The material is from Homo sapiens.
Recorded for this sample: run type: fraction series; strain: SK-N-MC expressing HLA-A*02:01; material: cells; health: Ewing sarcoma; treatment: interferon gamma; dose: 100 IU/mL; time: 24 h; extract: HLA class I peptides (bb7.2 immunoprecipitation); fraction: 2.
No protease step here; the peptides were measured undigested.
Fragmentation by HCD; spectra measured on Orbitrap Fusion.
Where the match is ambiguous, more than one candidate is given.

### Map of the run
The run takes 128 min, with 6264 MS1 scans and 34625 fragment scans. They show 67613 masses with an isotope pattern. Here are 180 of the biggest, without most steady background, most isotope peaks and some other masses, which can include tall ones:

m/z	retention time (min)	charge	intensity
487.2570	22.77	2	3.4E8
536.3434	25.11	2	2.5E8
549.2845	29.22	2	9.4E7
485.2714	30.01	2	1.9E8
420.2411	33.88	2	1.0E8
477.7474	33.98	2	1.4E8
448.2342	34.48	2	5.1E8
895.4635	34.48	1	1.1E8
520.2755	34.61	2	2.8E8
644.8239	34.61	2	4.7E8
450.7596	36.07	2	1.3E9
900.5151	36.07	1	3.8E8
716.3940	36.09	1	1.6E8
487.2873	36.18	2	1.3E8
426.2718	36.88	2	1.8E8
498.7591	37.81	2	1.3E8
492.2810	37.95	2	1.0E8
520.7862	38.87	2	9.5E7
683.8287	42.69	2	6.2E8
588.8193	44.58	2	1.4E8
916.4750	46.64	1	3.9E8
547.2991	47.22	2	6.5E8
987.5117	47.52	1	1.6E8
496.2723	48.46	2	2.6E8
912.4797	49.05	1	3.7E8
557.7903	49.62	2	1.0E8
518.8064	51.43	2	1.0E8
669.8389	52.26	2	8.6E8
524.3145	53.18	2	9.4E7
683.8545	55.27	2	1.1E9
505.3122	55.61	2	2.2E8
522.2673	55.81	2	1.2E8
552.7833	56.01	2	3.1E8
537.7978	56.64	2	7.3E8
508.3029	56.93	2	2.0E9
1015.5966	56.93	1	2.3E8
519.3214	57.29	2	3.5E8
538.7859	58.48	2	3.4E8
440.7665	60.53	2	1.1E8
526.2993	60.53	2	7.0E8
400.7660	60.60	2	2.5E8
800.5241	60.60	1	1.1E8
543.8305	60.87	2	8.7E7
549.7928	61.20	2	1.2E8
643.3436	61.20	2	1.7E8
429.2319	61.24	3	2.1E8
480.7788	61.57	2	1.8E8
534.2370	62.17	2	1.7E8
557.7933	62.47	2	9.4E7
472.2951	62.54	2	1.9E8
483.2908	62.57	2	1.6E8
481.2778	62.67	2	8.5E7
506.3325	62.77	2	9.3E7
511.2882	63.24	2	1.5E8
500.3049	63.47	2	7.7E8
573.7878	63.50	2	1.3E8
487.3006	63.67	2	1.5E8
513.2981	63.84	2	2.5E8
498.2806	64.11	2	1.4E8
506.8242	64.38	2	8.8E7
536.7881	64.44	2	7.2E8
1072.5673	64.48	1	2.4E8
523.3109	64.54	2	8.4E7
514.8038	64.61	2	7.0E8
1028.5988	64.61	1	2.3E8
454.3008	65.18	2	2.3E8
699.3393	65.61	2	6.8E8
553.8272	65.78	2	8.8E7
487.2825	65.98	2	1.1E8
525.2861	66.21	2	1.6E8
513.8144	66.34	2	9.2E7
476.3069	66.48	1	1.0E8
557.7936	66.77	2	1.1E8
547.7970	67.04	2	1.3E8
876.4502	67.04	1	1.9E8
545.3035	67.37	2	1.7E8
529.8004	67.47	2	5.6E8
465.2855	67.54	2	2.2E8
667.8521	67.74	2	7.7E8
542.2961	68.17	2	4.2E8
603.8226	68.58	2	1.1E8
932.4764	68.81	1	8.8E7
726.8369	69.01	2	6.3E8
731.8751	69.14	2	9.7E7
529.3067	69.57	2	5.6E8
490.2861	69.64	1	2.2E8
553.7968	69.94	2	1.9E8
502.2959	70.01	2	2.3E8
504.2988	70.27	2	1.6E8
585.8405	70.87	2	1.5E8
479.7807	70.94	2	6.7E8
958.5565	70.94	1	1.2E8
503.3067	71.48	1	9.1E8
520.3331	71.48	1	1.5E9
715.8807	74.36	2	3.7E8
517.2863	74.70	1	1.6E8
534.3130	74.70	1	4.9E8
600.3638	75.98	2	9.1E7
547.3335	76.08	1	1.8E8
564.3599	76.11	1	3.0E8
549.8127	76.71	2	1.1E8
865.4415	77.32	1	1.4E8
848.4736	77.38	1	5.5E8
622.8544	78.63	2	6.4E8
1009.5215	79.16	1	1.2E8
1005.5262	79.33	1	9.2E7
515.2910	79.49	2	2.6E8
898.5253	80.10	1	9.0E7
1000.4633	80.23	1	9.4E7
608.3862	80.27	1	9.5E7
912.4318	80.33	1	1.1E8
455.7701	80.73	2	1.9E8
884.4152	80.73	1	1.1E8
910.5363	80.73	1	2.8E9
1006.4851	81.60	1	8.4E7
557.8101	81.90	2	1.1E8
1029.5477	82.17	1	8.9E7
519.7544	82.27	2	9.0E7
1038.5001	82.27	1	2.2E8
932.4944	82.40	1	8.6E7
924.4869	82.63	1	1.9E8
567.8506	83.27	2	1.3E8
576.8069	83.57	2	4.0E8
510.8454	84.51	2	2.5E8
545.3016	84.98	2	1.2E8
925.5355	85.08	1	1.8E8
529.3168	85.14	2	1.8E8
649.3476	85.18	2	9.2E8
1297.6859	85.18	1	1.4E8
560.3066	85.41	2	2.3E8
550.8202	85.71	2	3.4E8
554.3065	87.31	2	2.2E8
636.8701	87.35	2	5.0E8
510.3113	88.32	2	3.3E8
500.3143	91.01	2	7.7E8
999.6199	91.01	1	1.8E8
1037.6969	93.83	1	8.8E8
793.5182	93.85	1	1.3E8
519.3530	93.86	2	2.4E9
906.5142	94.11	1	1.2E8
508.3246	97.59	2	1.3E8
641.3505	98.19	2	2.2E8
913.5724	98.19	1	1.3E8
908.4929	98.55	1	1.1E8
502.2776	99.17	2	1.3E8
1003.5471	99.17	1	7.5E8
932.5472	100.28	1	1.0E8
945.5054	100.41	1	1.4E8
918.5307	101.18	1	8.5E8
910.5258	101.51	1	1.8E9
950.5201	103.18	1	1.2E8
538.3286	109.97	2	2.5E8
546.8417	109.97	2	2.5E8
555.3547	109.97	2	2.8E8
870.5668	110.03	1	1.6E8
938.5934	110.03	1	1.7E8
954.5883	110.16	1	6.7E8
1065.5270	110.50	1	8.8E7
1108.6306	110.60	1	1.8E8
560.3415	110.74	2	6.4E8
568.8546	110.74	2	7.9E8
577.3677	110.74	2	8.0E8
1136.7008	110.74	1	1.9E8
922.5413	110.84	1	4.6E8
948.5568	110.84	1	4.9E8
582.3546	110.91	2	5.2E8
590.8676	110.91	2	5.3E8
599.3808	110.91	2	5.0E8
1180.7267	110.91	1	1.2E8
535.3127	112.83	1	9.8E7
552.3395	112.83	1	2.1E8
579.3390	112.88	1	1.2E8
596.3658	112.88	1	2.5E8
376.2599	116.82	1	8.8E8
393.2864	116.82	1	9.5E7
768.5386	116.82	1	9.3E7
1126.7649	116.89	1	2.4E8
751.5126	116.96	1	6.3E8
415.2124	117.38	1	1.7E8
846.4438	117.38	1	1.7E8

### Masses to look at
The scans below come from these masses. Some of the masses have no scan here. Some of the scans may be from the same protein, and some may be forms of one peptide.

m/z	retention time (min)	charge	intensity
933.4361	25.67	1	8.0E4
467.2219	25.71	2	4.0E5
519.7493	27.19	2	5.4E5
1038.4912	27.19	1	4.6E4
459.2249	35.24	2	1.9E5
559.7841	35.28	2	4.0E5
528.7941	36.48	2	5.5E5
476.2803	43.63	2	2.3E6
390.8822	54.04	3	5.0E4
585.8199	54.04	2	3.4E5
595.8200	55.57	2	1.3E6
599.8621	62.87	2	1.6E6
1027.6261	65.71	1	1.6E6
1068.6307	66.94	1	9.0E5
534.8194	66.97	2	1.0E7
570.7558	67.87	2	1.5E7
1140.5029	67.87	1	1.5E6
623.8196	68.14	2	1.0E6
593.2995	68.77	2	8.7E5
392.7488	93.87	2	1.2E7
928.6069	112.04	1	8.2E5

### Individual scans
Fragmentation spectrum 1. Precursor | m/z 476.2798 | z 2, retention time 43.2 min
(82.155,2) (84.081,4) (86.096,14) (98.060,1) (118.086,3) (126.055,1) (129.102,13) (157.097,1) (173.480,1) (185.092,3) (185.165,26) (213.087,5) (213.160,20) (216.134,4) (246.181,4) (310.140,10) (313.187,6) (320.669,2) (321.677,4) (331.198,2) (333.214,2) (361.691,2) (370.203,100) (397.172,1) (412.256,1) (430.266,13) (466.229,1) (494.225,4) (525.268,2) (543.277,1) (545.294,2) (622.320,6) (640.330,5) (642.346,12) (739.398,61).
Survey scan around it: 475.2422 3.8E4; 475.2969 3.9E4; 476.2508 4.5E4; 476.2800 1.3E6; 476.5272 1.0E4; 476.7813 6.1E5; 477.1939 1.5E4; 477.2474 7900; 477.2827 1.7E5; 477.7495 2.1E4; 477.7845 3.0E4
Suggested sequence: VLPPDPSKV, probability 0.99
Peak identities: 118.086 = y1, 246.181 = y2, 333.214 = y3, 430.266 = y4, 545.294 = y5, 642.346 = y6, 321.677 = y6^2, 739.398 = y7, 370.203 = y7^2, 213.160 = b2, 412.256 = y4-18, 361.691 = y7-17^2, 185.165 = a2, 157.097 = internal-PS-28, 185.092 = internal-PS, 213.087 = internal-PD, 216.134 = internal-SK, 310.140 = internal-PPD, 313.187 = internal-PSK, 397.172 = internal-PDPS, 494.225 = internal-PPDPS, 525.268 = internal-PDPSK, 622.320 = internal-PPDPSK, 84.081 = imm. K-17, 86.096 = imm. L/I

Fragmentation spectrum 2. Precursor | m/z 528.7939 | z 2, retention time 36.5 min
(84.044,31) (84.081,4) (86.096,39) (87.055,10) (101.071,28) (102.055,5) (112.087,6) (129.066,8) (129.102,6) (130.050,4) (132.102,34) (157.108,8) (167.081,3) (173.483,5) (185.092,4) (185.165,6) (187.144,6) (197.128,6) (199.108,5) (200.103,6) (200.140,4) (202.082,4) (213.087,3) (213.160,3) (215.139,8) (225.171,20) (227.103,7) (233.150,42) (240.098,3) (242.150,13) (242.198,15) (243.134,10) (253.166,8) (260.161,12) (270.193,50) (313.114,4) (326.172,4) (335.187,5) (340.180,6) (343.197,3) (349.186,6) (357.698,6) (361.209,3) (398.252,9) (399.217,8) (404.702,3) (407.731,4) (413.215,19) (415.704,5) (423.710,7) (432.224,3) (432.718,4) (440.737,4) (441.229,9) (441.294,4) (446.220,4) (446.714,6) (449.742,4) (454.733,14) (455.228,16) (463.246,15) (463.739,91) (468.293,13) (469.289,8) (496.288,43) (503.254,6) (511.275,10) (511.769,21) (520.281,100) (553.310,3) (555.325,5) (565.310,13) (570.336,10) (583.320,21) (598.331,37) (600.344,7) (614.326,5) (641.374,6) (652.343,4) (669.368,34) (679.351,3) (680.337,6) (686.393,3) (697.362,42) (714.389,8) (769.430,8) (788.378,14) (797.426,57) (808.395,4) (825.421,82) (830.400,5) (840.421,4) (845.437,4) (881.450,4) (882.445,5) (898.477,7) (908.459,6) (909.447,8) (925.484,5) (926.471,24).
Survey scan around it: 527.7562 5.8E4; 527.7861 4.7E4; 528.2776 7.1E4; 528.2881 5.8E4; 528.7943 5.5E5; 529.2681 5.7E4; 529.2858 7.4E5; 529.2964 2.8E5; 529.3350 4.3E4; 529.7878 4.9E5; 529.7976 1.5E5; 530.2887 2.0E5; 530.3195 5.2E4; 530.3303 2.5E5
Suggested sequence: RLQAEAQQL, probability 0.99
Peak identities: 132.102 = y1, 260.161 = y2, 270.193 = b2, 398.252 = b3, 469.289 = b4, 598.331 = b5, 669.368 = b6, 335.187 = b6^2, 797.426 = b7, 399.217 = b7^2, 925.484 = b8, 463.246 = b8^2, 242.150 = y2-18, 243.134 = y2-17, 253.166 = b2-17, 652.343 = b6-17, 908.459 = b8-17, 454.733 = b8-17^2, 242.198 = a2, 441.294 = a4, 570.336 = a5, 641.374 = a6, 769.430 = a7, 520.281 = prec-17^2, 84.044 = imm. E-18, 86.096 = imm. L/I, 101.071 = imm. Q, 102.055 = imm. E, 112.087 = imm. R-17
Likely also present: RLPESNQTL, 2+, precursor 529.29. Ions: 233.150 = y2, 361.209 = y3, 496.288 = b4, 583.320 = b5, 697.362 = b6, 788.378 = y7, 825.421 = b7, 926.471 = b8

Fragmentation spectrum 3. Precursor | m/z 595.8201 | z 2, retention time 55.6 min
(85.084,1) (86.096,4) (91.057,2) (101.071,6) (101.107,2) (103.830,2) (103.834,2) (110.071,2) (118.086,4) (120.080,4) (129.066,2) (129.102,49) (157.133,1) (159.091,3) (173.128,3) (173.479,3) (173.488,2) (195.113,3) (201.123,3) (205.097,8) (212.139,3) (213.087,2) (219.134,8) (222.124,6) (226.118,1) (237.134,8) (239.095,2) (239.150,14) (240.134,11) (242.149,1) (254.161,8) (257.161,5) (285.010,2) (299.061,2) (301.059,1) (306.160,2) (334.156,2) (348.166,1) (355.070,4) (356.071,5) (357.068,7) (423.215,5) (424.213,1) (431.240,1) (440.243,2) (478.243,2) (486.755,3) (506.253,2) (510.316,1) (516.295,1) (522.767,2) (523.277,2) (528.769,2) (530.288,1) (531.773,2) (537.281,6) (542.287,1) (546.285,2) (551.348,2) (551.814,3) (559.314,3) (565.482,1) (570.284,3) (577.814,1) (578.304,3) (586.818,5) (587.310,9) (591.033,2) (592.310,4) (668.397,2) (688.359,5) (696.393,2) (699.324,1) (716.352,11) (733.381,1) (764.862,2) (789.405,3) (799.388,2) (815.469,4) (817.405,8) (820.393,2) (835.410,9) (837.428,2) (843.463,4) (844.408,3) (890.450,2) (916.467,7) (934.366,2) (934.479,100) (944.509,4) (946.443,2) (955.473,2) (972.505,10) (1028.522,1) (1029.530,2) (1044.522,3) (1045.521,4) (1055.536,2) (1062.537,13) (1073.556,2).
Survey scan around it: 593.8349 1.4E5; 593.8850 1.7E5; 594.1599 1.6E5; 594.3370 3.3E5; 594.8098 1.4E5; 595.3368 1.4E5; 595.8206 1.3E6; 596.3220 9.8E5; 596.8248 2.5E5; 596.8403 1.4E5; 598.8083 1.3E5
Suggested sequence: KQPRWFETV, probability 0.99
Peak identities: 118.086 = y1, 219.134 = y2, 837.428 = y6, 934.479 = y7, 1062.537 = y8, 531.773 = y8^2, 257.161 = b2, 510.316 = b4, 696.393 = b5, 843.463 = b6, 972.505 = b7, 486.755 = b7^2, 1073.556 = b8, 537.281 = b8^2, 201.123 = y2-18, 820.393 = y6-17, 916.467 = y7-18, 1044.522 = y8-18, 522.767 = y8-18^2, 239.150 = b2-18, 240.134 = b2-17, 955.473 = b7-17, 478.243 = b7-17^2, 1055.536 = b8-18, 528.769 = b8-17^2, 101.107 = a1, 668.397 = a5, 815.469 = a6, 944.509 = a7, 586.818 = prec-18^2, 587.310 = prec-17^2, 226.118 = internal-QP, 254.161 = internal-PR, 306.160 = internal-WF-28, 334.156 = internal-WF, 440.243 = internal-PRW, 716.352 = internal-PRWFE, 817.405 = internal-PRWFET, 101.071 = imm. Q, 120.080 = imm. F, 159.091 = imm. W

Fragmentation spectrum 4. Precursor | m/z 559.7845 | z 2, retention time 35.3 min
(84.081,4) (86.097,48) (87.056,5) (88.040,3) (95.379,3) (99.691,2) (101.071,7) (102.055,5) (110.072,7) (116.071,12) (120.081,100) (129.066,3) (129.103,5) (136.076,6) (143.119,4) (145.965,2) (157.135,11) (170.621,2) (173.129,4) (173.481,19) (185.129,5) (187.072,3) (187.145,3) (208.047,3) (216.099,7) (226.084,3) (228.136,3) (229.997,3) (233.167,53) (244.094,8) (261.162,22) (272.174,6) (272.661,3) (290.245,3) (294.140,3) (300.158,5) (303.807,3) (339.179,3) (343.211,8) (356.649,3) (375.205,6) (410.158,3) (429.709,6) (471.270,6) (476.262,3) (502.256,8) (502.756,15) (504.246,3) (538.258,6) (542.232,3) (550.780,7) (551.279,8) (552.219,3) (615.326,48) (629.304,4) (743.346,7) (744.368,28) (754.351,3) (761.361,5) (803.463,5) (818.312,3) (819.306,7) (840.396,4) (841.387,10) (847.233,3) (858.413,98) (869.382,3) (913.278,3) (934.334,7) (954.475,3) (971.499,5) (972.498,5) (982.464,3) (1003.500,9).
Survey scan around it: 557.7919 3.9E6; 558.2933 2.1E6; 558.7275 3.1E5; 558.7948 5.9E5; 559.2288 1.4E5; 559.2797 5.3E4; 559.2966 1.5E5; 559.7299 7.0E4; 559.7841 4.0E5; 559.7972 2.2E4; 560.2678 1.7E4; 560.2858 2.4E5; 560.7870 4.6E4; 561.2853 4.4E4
Suggested sequence: FLNEGSQARP, probability 0.99
Peak identities: 116.071 = y1, 272.174 = y2, 343.211 = y3, 471.270 = y4, 615.326 = y6, 744.368 = y7, 858.413 = y8, 429.709 = y8^2, 971.499 = y9, 261.162 = b2, 375.205 = b3, 504.246 = b4, 1003.500 = b9, 502.256 = b9^2, 840.396 = y8-18, 841.387 = y8-17, 954.475 = y9-17, 233.167 = a2, 550.780 = prec-18^2, 551.279 = prec-17^2, 187.072 = internal-EG, 216.099 = internal-SQ, 226.084 = internal-NE-18, 228.136 = internal-LN, 244.094 = internal-NE, 86.097 = imm. L/I, 87.056 = imm. N, 101.071 = imm. Q, 102.055 = imm. E, 120.081 = imm. F, 972.498 = y9+i

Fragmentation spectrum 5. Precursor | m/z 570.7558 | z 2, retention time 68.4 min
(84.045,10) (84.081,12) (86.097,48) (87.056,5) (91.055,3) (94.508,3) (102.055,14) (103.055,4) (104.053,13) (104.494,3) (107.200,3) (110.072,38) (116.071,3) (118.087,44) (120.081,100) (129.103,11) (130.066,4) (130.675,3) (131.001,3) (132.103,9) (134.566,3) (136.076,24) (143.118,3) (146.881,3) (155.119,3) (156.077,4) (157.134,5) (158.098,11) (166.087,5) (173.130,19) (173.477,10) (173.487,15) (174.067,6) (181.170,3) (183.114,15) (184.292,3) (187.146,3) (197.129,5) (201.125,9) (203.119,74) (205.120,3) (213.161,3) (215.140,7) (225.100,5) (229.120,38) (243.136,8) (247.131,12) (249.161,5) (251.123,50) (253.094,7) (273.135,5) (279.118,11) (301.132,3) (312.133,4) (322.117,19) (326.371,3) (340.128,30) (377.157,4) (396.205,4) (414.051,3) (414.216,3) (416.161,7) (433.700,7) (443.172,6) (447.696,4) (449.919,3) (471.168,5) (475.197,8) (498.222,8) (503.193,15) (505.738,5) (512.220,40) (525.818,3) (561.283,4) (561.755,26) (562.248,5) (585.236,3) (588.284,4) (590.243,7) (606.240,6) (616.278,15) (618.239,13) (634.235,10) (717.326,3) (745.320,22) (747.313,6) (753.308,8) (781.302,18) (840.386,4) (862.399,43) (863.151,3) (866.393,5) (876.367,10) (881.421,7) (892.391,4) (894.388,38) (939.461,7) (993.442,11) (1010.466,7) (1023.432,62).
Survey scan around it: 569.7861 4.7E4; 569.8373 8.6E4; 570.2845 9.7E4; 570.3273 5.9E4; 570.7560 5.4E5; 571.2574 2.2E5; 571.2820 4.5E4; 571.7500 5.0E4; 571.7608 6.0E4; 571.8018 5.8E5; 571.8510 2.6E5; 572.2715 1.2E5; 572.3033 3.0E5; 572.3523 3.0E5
Suggested sequence: FMSDHYLEV, probability 0.99
Peak identities: 118.087 = y1, 247.131 = y2, 862.399 = y7, 993.442 = y8, 279.118 = b2, 618.239 = b5, 781.302 = b6, 894.388 = b7, 447.696 = b7^2, 1023.432 = b8, 512.220 = b8^2, 229.120 = y2-18, 251.123 = a2, 590.243 = a5, 753.308 = a6, 866.393 = a7, 561.755 = prec-18^2, 562.248 = prec-17^2, 215.140 = internal-LE-28, 225.100 = internal-DH-28, 243.136 = internal-LE, 253.094 = internal-DH, 273.135 = internal-HY-28, 301.132 = internal-HY, 322.117 = internal-SDH-18, 340.128 = internal-SDH, 414.216 = internal-HYL, 416.161 = internal-DHY, 471.168 = internal-MSDH, 503.193 = internal-SDHY, 84.045 = imm. E-18, 86.097 = imm. L/I, 102.055 = imm. E, 104.053 = imm. M, 110.072 = imm. H, 120.081 = imm. F, 136.076 = imm. Y

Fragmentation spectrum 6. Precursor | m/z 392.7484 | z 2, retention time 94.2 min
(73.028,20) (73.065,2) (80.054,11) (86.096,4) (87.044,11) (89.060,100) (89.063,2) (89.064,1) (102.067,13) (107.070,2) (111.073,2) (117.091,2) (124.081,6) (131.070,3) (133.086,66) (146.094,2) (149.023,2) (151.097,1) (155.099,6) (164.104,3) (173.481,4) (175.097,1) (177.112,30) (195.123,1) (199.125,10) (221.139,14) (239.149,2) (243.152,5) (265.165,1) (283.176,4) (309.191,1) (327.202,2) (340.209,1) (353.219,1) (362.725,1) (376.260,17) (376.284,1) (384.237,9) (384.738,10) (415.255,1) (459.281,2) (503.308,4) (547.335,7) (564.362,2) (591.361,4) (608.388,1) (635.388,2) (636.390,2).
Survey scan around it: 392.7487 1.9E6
Suggested sequence: unidentified

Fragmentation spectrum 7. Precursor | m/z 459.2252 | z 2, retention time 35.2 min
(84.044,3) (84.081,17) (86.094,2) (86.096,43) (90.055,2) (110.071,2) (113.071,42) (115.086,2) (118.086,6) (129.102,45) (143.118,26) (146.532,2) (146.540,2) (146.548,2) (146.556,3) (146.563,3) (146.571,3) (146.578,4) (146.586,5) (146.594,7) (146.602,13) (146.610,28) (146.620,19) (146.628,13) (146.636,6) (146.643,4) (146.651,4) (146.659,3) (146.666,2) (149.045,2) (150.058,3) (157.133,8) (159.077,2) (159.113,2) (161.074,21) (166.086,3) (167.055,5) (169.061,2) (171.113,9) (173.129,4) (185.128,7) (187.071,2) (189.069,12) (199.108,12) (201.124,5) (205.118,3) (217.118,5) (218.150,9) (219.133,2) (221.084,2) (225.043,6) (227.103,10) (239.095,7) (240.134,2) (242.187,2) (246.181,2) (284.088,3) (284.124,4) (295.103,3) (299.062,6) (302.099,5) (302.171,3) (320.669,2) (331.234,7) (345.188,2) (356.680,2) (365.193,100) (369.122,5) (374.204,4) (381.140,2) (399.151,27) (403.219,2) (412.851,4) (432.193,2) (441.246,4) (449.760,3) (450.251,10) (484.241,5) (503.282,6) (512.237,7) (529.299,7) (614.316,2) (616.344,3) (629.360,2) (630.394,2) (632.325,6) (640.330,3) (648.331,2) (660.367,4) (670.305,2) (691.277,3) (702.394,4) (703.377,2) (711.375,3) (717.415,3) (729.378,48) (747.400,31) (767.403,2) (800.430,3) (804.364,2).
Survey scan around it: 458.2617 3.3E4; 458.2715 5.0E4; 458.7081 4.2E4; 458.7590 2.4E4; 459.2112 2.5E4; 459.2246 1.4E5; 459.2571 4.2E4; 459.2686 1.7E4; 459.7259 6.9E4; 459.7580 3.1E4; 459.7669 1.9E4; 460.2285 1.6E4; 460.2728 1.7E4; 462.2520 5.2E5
Suggested sequence: GMPEGDIKA, probability 0.99
Peak identities: 90.055 = y1, 218.150 = y2, 331.234 = y3, 503.282 = y5, 632.325 = y6, 729.378 = y7, 365.193 = y7^2, 189.069 = b2, 201.124 = y2-17, 614.316 = y6-18, 711.375 = y7-18, 356.680 = y7-17^2, 161.074 = a2, 284.088 = internal-EGD-18, 284.124 = internal-PEG, 302.099 = internal-EGD, 399.151 = internal-PEGD, 512.237 = internal-PEGDI, 640.330 = internal-PEGDIK, 84.044 = imm. E-18, 84.081 = imm. K-17, 86.096 = imm. L/I
Likely also present: GLSTRTPSV, 2+, precursor 459.26. Ions: 118.086 = y1, 171.113 = b2, 205.118 = y2, 302.171 = y3, 403.219 = y4, 616.344 = b6, 660.367 = y6, 747.400 = y7, 800.430 = b8

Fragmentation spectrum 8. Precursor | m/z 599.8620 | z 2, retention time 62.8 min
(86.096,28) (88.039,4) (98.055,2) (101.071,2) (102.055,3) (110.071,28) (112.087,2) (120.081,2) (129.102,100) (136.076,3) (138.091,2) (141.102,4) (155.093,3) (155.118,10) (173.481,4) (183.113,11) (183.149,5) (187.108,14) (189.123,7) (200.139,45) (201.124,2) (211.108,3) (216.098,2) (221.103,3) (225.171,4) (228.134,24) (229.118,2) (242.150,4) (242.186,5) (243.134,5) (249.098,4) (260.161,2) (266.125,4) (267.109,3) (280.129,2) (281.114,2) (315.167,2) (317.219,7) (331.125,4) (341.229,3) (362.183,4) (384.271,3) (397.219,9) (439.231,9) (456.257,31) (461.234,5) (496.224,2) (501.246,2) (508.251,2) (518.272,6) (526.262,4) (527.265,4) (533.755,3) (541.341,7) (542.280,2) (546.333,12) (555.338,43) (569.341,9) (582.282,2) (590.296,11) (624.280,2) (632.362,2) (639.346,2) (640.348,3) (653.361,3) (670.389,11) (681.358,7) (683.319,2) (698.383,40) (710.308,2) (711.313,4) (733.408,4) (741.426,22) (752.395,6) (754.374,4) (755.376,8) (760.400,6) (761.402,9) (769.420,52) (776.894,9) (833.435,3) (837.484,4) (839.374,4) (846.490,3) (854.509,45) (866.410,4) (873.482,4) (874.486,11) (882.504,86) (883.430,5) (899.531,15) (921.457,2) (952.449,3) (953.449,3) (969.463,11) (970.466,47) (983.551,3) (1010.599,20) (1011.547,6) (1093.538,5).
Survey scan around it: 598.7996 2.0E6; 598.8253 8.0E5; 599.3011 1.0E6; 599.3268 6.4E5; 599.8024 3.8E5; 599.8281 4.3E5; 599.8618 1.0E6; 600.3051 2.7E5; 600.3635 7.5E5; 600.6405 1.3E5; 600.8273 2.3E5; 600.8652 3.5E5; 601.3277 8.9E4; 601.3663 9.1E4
Suggested sequence: RLADLEALKVA, probability 0.99
Peak identities: 189.123 = y2, 317.219 = y3, 341.229 = b3, 456.257 = b4, 569.341 = b5, 698.383 = b6, 769.420 = b7, 882.504 = b8, 1010.599 = b9, 555.338 = b10^2, 439.231 = b4-17, 681.358 = b6-17, 752.395 = b7-17, 546.333 = b10-18^2, 670.389 = a6, 741.426 = a7, 854.509 = a8, 86.096 = imm. L/I, 88.039 = imm. D, 102.055 = imm. E, 112.087 = imm. R-17
Likely also present: NLSQDLEHQL, 2+, precursor 598.80. Ions: 228.134 = b2, 260.161 = y2, 315.167 = b3, 397.219 = y3, 526.262 = y4, 639.346 = y5, 754.374 = y6, 969.463 = y8

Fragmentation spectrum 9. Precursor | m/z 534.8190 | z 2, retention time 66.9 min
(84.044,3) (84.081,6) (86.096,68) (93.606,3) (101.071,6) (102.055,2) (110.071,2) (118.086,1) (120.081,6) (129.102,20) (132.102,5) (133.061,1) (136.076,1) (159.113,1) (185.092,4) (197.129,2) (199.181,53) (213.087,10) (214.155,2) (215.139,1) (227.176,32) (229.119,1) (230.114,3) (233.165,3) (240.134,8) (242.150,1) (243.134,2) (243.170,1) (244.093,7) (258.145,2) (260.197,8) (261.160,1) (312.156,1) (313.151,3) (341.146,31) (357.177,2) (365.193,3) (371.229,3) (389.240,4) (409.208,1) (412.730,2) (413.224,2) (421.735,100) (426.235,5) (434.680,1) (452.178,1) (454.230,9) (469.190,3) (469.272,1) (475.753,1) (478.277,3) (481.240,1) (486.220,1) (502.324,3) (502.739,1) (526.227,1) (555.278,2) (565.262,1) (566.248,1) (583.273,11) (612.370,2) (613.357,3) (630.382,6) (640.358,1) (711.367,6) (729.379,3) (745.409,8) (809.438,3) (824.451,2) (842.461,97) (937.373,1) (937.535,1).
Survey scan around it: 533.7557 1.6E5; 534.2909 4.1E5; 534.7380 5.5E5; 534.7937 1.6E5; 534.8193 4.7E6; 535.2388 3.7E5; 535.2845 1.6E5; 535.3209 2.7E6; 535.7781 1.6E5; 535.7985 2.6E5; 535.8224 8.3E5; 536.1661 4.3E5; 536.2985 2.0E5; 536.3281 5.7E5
Suggested sequence: LLPDQIEKL, probability 0.99
Peak identities: 132.102 = y1, 260.197 = y2, 389.240 = y3, 502.324 = y4, 630.382 = y5, 745.409 = y6, 842.461 = y7, 421.735 = y7^2, 478.277 = y8^2, 227.176 = b2, 809.438 = b7, 937.535 = b8, 469.272 = b8^2, 243.170 = y2-17, 371.229 = y3-18, 612.370 = y5-18, 613.357 = y5-17, 824.451 = y7-18, 412.730 = y7-18^2, 413.224 = y7-17^2, 199.181 = a2, 185.092 = internal-PD-28, 213.087 = internal-PD, 214.155 = internal-QI-28, 215.139 = internal-IE-28, 240.134 = internal-EK-18, 242.150 = internal-QI, 243.134 = internal-IE, 244.093 = internal-DQ, 258.145 = internal-EK, 341.146 = internal-PDQ, 357.177 = internal-DQI, 454.230 = internal-LPDQ, 486.220 = internal-DQIE, 583.273 = internal-PDQIE, 711.367 = internal-PDQIEK, 84.044 = imm. E-18, 84.081 = imm. K-17, 86.096 = imm. L/I, 101.071 = imm. Q, 102.055 = imm. E

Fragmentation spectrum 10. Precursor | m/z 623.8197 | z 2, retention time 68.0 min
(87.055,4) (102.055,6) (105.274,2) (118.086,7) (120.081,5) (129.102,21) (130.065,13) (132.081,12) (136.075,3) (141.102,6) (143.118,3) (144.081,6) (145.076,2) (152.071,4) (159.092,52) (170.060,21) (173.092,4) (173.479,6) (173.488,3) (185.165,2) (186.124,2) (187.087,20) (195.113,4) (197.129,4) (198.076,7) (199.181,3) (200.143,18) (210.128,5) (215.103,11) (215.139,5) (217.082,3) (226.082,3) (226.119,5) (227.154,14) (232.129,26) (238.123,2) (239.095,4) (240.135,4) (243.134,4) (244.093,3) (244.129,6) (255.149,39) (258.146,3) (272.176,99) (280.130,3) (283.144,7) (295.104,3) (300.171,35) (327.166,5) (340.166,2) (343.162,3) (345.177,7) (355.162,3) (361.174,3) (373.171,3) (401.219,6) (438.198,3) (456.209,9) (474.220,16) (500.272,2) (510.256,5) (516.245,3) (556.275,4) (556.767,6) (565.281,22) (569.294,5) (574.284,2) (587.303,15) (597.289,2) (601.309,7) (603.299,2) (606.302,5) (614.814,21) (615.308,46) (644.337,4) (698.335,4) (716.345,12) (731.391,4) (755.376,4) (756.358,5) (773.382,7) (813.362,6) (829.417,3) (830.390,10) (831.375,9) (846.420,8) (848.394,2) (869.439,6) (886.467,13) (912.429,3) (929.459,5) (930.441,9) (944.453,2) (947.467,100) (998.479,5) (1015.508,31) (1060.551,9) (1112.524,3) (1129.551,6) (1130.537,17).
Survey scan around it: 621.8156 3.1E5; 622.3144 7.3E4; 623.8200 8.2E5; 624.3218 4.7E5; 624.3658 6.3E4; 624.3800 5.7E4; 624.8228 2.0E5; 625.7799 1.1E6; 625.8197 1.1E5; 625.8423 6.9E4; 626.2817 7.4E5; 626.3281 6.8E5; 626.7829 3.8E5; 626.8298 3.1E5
Suggested sequence: WITDKELENV, probability 0.99
Peak identities: 118.086 = y1, 232.129 = y2, 361.174 = y3, 603.299 = y5, 731.391 = y6, 846.420 = y7, 947.467 = y8, 1060.551 = y9, 300.171 = b2, 401.219 = b3, 516.245 = b4, 644.337 = b5, 773.382 = b6, 886.467 = b7, 1015.508 = b8, 1129.551 = b9, 565.281 = b9^2, 215.103 = y2-17, 343.162 = y3-18, 929.459 = y8-18, 930.441 = y8-17, 755.376 = b6-18, 756.358 = b6-17, 869.439 = b7-17, 998.479 = b8-17, 1112.524 = b9-17, 556.275 = b9-18^2, 556.767 = b9-17^2, 272.176 = a2, 614.814 = prec-18^2, 615.308 = prec-17^2, 197.129 = internal-IT-18, 215.139 = internal-IT, 217.082 = internal-TD, 226.082 = internal-EN-18, 240.135 = internal-KE-18, 243.134 = internal-EL, 244.093 = internal-EN, 244.129 = internal-DK, 258.146 = internal-KE, 327.166 = internal-TDK-18, 345.177 = internal-TDK, 355.162 = internal-DKE-18, 373.171 = internal-DKE, 474.220 = internal-TDKE, 500.272 = internal-KELE, 87.055 = imm. N, 102.055 = imm. E, 159.092 = imm. W

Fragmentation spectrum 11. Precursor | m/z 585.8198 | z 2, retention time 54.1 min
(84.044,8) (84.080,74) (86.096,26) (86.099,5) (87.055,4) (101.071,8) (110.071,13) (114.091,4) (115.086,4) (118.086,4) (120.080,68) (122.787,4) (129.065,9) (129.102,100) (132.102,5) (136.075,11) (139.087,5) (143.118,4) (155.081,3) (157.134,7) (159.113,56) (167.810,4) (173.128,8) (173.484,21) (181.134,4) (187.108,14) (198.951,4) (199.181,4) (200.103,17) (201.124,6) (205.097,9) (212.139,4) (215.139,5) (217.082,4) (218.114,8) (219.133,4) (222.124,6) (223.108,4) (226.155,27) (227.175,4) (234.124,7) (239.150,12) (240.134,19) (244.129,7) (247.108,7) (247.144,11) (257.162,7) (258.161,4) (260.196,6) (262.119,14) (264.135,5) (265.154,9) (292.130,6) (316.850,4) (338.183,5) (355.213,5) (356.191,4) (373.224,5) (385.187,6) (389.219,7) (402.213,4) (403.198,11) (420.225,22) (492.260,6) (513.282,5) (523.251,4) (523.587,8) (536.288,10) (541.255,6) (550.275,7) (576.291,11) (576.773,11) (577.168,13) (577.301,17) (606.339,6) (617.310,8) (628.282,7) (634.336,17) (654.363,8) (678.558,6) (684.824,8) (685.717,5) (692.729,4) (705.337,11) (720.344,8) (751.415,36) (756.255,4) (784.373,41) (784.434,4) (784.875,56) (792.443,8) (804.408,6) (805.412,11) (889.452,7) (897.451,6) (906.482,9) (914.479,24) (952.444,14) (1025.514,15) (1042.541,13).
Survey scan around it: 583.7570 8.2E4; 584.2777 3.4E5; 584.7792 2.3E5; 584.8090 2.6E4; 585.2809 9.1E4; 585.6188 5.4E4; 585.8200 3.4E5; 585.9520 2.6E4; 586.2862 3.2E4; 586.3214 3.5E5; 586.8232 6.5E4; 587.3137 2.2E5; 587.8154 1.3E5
Suggested sequence: KQYPKFNFV, probability 0.99
Peak identities: 118.086 = y1, 265.154 = y2, 654.363 = y5, 751.415 = y6, 914.479 = y7, 1042.541 = y8, 257.162 = b2, 420.225 = b3, 792.443 = b6, 906.482 = b7, 247.144 = y2-18, 897.451 = y7-17, 1025.514 = y8-17, 239.150 = b2-18, 240.134 = b2-17, 402.213 = b3-18, 403.198 = b3-17, 889.452 = b7-17, 577.301 = prec-17^2, 373.224 = internal-PKF, 389.219 = internal-YPK, 536.288 = internal-YPKF, 634.336 = internal-PKFNF, 84.044 = imm. Q-17, 84.080 = imm. K-17, 87.055 = imm. N, 101.071 = imm. Q, 120.080 = imm. F, 136.075 = imm. Y

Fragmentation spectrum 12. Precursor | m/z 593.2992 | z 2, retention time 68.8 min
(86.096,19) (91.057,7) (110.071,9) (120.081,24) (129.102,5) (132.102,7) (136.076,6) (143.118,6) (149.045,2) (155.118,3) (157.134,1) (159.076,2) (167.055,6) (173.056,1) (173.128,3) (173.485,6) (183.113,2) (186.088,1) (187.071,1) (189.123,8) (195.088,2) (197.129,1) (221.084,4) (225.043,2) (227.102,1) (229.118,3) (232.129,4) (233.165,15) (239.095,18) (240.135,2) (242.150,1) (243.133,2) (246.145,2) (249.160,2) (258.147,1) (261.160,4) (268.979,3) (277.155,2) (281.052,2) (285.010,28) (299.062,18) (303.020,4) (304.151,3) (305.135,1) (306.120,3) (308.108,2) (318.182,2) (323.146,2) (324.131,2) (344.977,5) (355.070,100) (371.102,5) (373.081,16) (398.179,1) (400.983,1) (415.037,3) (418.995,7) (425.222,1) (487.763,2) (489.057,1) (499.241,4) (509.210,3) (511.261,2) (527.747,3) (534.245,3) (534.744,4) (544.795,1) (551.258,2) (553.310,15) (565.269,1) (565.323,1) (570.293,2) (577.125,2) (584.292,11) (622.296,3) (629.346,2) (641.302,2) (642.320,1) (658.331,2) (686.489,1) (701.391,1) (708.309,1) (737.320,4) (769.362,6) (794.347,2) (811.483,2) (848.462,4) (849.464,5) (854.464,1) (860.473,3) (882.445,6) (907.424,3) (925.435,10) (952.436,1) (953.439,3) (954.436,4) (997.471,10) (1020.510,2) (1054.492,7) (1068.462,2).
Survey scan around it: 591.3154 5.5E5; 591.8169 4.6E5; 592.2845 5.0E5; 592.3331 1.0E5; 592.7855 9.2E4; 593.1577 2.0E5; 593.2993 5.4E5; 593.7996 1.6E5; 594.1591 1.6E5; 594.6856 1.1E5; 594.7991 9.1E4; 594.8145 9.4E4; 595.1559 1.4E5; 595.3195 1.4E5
Suggested sequence: FLGEHGQLDGL, probability 0.99
Peak identities: 132.102 = y1, 189.123 = y2, 304.151 = y3, 925.435 = y9, 261.160 = b2, 318.182 = b3, 641.302 = b6, 769.362 = b7, 882.445 = b8, 997.471 = b9, 499.241 = b9^2, 1054.492 = b10, 527.747 = b10^2, 907.424 = y9-18, 1020.510 = y10-18, 233.165 = a2, 306.120 = internal-GEH-18, 323.146 = internal-HGQ, 324.131 = internal-GEH, 86.096 = imm. L/I, 110.071 = imm. H, 120.081 = imm. F

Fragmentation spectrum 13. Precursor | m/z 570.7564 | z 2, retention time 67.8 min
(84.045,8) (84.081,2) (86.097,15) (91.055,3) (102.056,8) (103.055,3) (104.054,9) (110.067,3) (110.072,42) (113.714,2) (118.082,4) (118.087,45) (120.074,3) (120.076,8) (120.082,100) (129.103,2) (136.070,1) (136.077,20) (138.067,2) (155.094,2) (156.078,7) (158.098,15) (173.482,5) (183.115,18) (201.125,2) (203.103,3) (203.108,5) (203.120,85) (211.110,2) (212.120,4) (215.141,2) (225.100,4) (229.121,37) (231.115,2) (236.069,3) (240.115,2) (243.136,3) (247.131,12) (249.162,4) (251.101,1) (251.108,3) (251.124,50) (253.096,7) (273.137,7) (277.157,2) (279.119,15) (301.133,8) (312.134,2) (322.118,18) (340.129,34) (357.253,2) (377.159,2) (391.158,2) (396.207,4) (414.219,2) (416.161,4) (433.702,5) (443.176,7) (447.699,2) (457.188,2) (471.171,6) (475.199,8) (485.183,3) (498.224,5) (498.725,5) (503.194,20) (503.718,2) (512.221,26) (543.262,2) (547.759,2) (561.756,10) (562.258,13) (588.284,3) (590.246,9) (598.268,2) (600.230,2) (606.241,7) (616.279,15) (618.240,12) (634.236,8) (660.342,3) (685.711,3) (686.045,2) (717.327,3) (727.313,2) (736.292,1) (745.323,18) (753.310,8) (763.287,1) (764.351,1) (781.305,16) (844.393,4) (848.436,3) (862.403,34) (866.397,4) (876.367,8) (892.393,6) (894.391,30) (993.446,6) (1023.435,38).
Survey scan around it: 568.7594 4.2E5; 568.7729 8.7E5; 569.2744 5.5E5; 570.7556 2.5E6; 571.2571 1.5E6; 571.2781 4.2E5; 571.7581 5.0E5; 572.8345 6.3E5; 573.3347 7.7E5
The same precursor as scan 5. The peaks in common include that scan's b7, b7^2, b8, b8^2, y1, y2, y7 and y8.
Suggested sequence: FMSDHYLEV, probability 0.99
Peak identities: 118.087 = y1, 247.131 = y2, 660.342 = y5, 862.403 = y7, 993.446 = y8, 279.119 = b2, 618.240 = b5, 781.305 = b6, 391.158 = b6^2, 894.391 = b7, 447.699 = b7^2, 1023.435 = b8, 512.221 = b8^2, 229.121 = y2-18, 844.393 = y7-18, 600.230 = b5-18, 763.287 = b6-18, 251.124 = a2, 590.246 = a5, 753.310 = a6, 866.397 = a7, 561.756 = prec-18^2, 215.141 = internal-LE-28, 225.100 = internal-DH-28, 243.136 = internal-LE, 249.162 = internal-YL-28, 253.096 = internal-DH, 273.137 = internal-HY-28, 277.157 = internal-YL, 301.133 = internal-HY, 322.118 = internal-SDH-18, 340.129 = internal-SDH, 414.219 = internal-HYL, 416.161 = internal-DHY, 471.171 = internal-MSDH, 503.194 = internal-SDHY, 543.262 = internal-HYLE, 84.045 = imm. E-18, 86.097 = imm. L/I, 102.056 = imm. E, 104.054 = imm. M, 110.072 = imm. H, 120.082 = imm. F, 136.077 = imm. Y, 562.258 = prec-18^2+i

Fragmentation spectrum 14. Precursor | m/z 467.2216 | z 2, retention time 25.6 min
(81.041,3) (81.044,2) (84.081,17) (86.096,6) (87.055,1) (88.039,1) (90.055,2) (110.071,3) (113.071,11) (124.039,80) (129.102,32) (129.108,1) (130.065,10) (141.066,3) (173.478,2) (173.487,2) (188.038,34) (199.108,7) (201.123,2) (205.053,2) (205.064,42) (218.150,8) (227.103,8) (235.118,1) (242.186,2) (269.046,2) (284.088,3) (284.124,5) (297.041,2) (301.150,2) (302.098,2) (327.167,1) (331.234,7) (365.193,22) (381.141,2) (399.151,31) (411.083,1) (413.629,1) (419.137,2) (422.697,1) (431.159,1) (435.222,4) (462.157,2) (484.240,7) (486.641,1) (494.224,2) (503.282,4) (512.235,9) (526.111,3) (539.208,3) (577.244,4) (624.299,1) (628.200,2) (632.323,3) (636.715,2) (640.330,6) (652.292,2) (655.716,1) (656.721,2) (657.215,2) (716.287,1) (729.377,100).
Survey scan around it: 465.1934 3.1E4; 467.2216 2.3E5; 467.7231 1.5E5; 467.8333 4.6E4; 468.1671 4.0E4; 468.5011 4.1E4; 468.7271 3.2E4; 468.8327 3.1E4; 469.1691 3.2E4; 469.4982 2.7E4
Relative to scan 7, this peptide measures about 15.99 Da heavier. Recurring here: scan 7's y1, y2, y3, y5, y6, y7 and y7^2. Moved by the same mass: scan 7's b2 to 205.064.
Suggested sequence: GM[+15.9949]PEGDIKA, probability 0.99
Peak identities: 90.055 = y1, 218.150 = y2, 331.234 = y3, 503.282 = y5, 632.323 = y6, 729.377 = y7, 365.193 = y7^2, 205.064 = b2, 431.159 = b4, 716.287 = b7, 422.697 = b8^2, 201.123 = y2-17, 141.066 = b2-64, 539.208 = b6-64, 652.292 = b7-64, 435.222 = prec-64^2, 284.088 = internal-EGD-18, 284.124 = internal-PEG, 302.098 = internal-EGD, 399.151 = internal-PEGD, 512.235 = internal-PEGDI, 640.330 = internal-PEGDIK, 84.081 = imm. K-17, 86.096 = imm. L/I, 88.039 = imm. D

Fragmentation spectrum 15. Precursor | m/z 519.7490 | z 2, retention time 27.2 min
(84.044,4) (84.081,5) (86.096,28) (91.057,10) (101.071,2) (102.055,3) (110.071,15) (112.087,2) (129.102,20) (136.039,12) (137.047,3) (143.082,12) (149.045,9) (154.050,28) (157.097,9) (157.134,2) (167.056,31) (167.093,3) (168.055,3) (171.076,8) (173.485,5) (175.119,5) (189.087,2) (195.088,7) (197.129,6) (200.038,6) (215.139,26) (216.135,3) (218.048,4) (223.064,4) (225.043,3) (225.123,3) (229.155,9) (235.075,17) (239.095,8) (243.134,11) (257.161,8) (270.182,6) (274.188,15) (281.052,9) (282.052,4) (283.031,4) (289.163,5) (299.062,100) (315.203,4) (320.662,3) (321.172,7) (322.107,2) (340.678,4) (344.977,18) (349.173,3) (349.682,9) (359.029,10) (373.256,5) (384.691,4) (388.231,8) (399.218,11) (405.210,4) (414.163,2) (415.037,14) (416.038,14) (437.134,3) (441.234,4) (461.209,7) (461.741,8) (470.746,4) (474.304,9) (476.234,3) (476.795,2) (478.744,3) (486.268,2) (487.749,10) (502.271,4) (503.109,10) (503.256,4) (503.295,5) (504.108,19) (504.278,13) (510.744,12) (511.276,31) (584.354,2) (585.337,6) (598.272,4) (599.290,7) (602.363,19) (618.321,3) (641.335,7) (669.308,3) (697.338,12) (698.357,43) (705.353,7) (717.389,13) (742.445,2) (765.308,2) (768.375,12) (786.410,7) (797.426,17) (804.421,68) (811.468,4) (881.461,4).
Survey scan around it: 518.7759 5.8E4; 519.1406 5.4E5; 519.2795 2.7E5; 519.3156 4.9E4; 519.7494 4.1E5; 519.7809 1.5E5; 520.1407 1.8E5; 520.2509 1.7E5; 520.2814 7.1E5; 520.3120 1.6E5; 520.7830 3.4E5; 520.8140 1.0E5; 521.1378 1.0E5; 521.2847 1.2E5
Suggested sequence: SM[+15.9949]SDQTVRV, probability 0.99
Peak identities: 274.188 = y2, 373.256 = y3, 474.304 = y4, 602.363 = y5, 717.389 = y6, 804.421 = y7, 476.234 = y8^2, 235.075 = b2, 322.107 = b3, 437.134 = b4, 765.308 = b7, 461.209 = b8^2, 257.161 = y2-17, 584.354 = y5-18, 585.337 = y5-17, 786.410 = y7-18, 171.076 = b2-64, 487.749 = prec-64^2, 510.744 = prec-18^2, 84.044 = imm. Q-17, 101.071 = imm. Q, 112.087 = imm. R-17
Likely also present: GVLAGHDNRV, 2+, precursor 519.28. Ions: 157.097 = b2, 270.182 = b3, 388.231 = y3, 503.256 = y4, 697.338 = y6, 768.375 = y7, 881.461 = y8

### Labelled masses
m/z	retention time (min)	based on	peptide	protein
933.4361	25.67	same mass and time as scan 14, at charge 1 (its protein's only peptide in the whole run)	GM[+15.9949]PEGDIKA	ESRRB (rests on one peptide)
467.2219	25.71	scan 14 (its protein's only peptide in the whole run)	GM[+15.9949]PEGDIKA	ESRRB (rests on one peptide)
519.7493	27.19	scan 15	SM[+15.9949]SDQTVRV	DOCK1
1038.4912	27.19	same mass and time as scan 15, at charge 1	SM[+15.9949]SDQTVRV	DOCK1
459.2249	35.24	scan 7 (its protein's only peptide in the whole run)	GMPEGDIKA	ESRRB (rests on one peptide)
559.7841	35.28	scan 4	FLNEGSQARP	RNASEH2A
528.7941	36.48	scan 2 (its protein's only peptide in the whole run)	RLQAEAQQL	CDC37 (rests on one peptide)
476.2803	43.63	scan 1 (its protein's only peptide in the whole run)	VLPPDPSKV	FLNC (rests on one peptide)
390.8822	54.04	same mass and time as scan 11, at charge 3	KQYPKFNFV	KHDRBS1 (or a close relative)
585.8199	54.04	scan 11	KQYPKFNFV	KHDRBS1 (or a close relative)
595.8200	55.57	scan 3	KQPRWFETV	DOCK1
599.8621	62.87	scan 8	RLADLEALKVA	RNASEH2A
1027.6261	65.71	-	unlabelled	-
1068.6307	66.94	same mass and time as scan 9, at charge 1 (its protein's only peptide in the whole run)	LLPDQIEKL	OXR1 (rests on one peptide)
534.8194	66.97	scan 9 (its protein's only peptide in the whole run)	LLPDQIEKL	OXR1 (rests on one peptide)
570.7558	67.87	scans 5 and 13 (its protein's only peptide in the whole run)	FMSDHYLEV	KBTBD11 (rests on one peptide)
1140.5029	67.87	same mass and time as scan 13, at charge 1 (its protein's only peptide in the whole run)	FMSDHYLEV	KBTBD11 (rests on one peptide)
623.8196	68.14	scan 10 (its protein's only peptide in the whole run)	WITDKELENV	MTMR4 (rests on one peptide)
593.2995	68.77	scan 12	FLGEHGQLDGL	UBXN7
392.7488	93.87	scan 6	unlabelled	-
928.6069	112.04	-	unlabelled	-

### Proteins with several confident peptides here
- Scans 3 and 15: 2 peptides of Dedicator of cytokinesis protein 1 (DOCK1, Q14185). These scans cover residues 487-495 and 785-793 of its 1865 residues.
- Scans 4 and 8: 2 peptides of Ribonuclease H2 subunit A (RNASEH2A, O75792). These scans cover residues 56-66 and 272-281 of its 299 residues.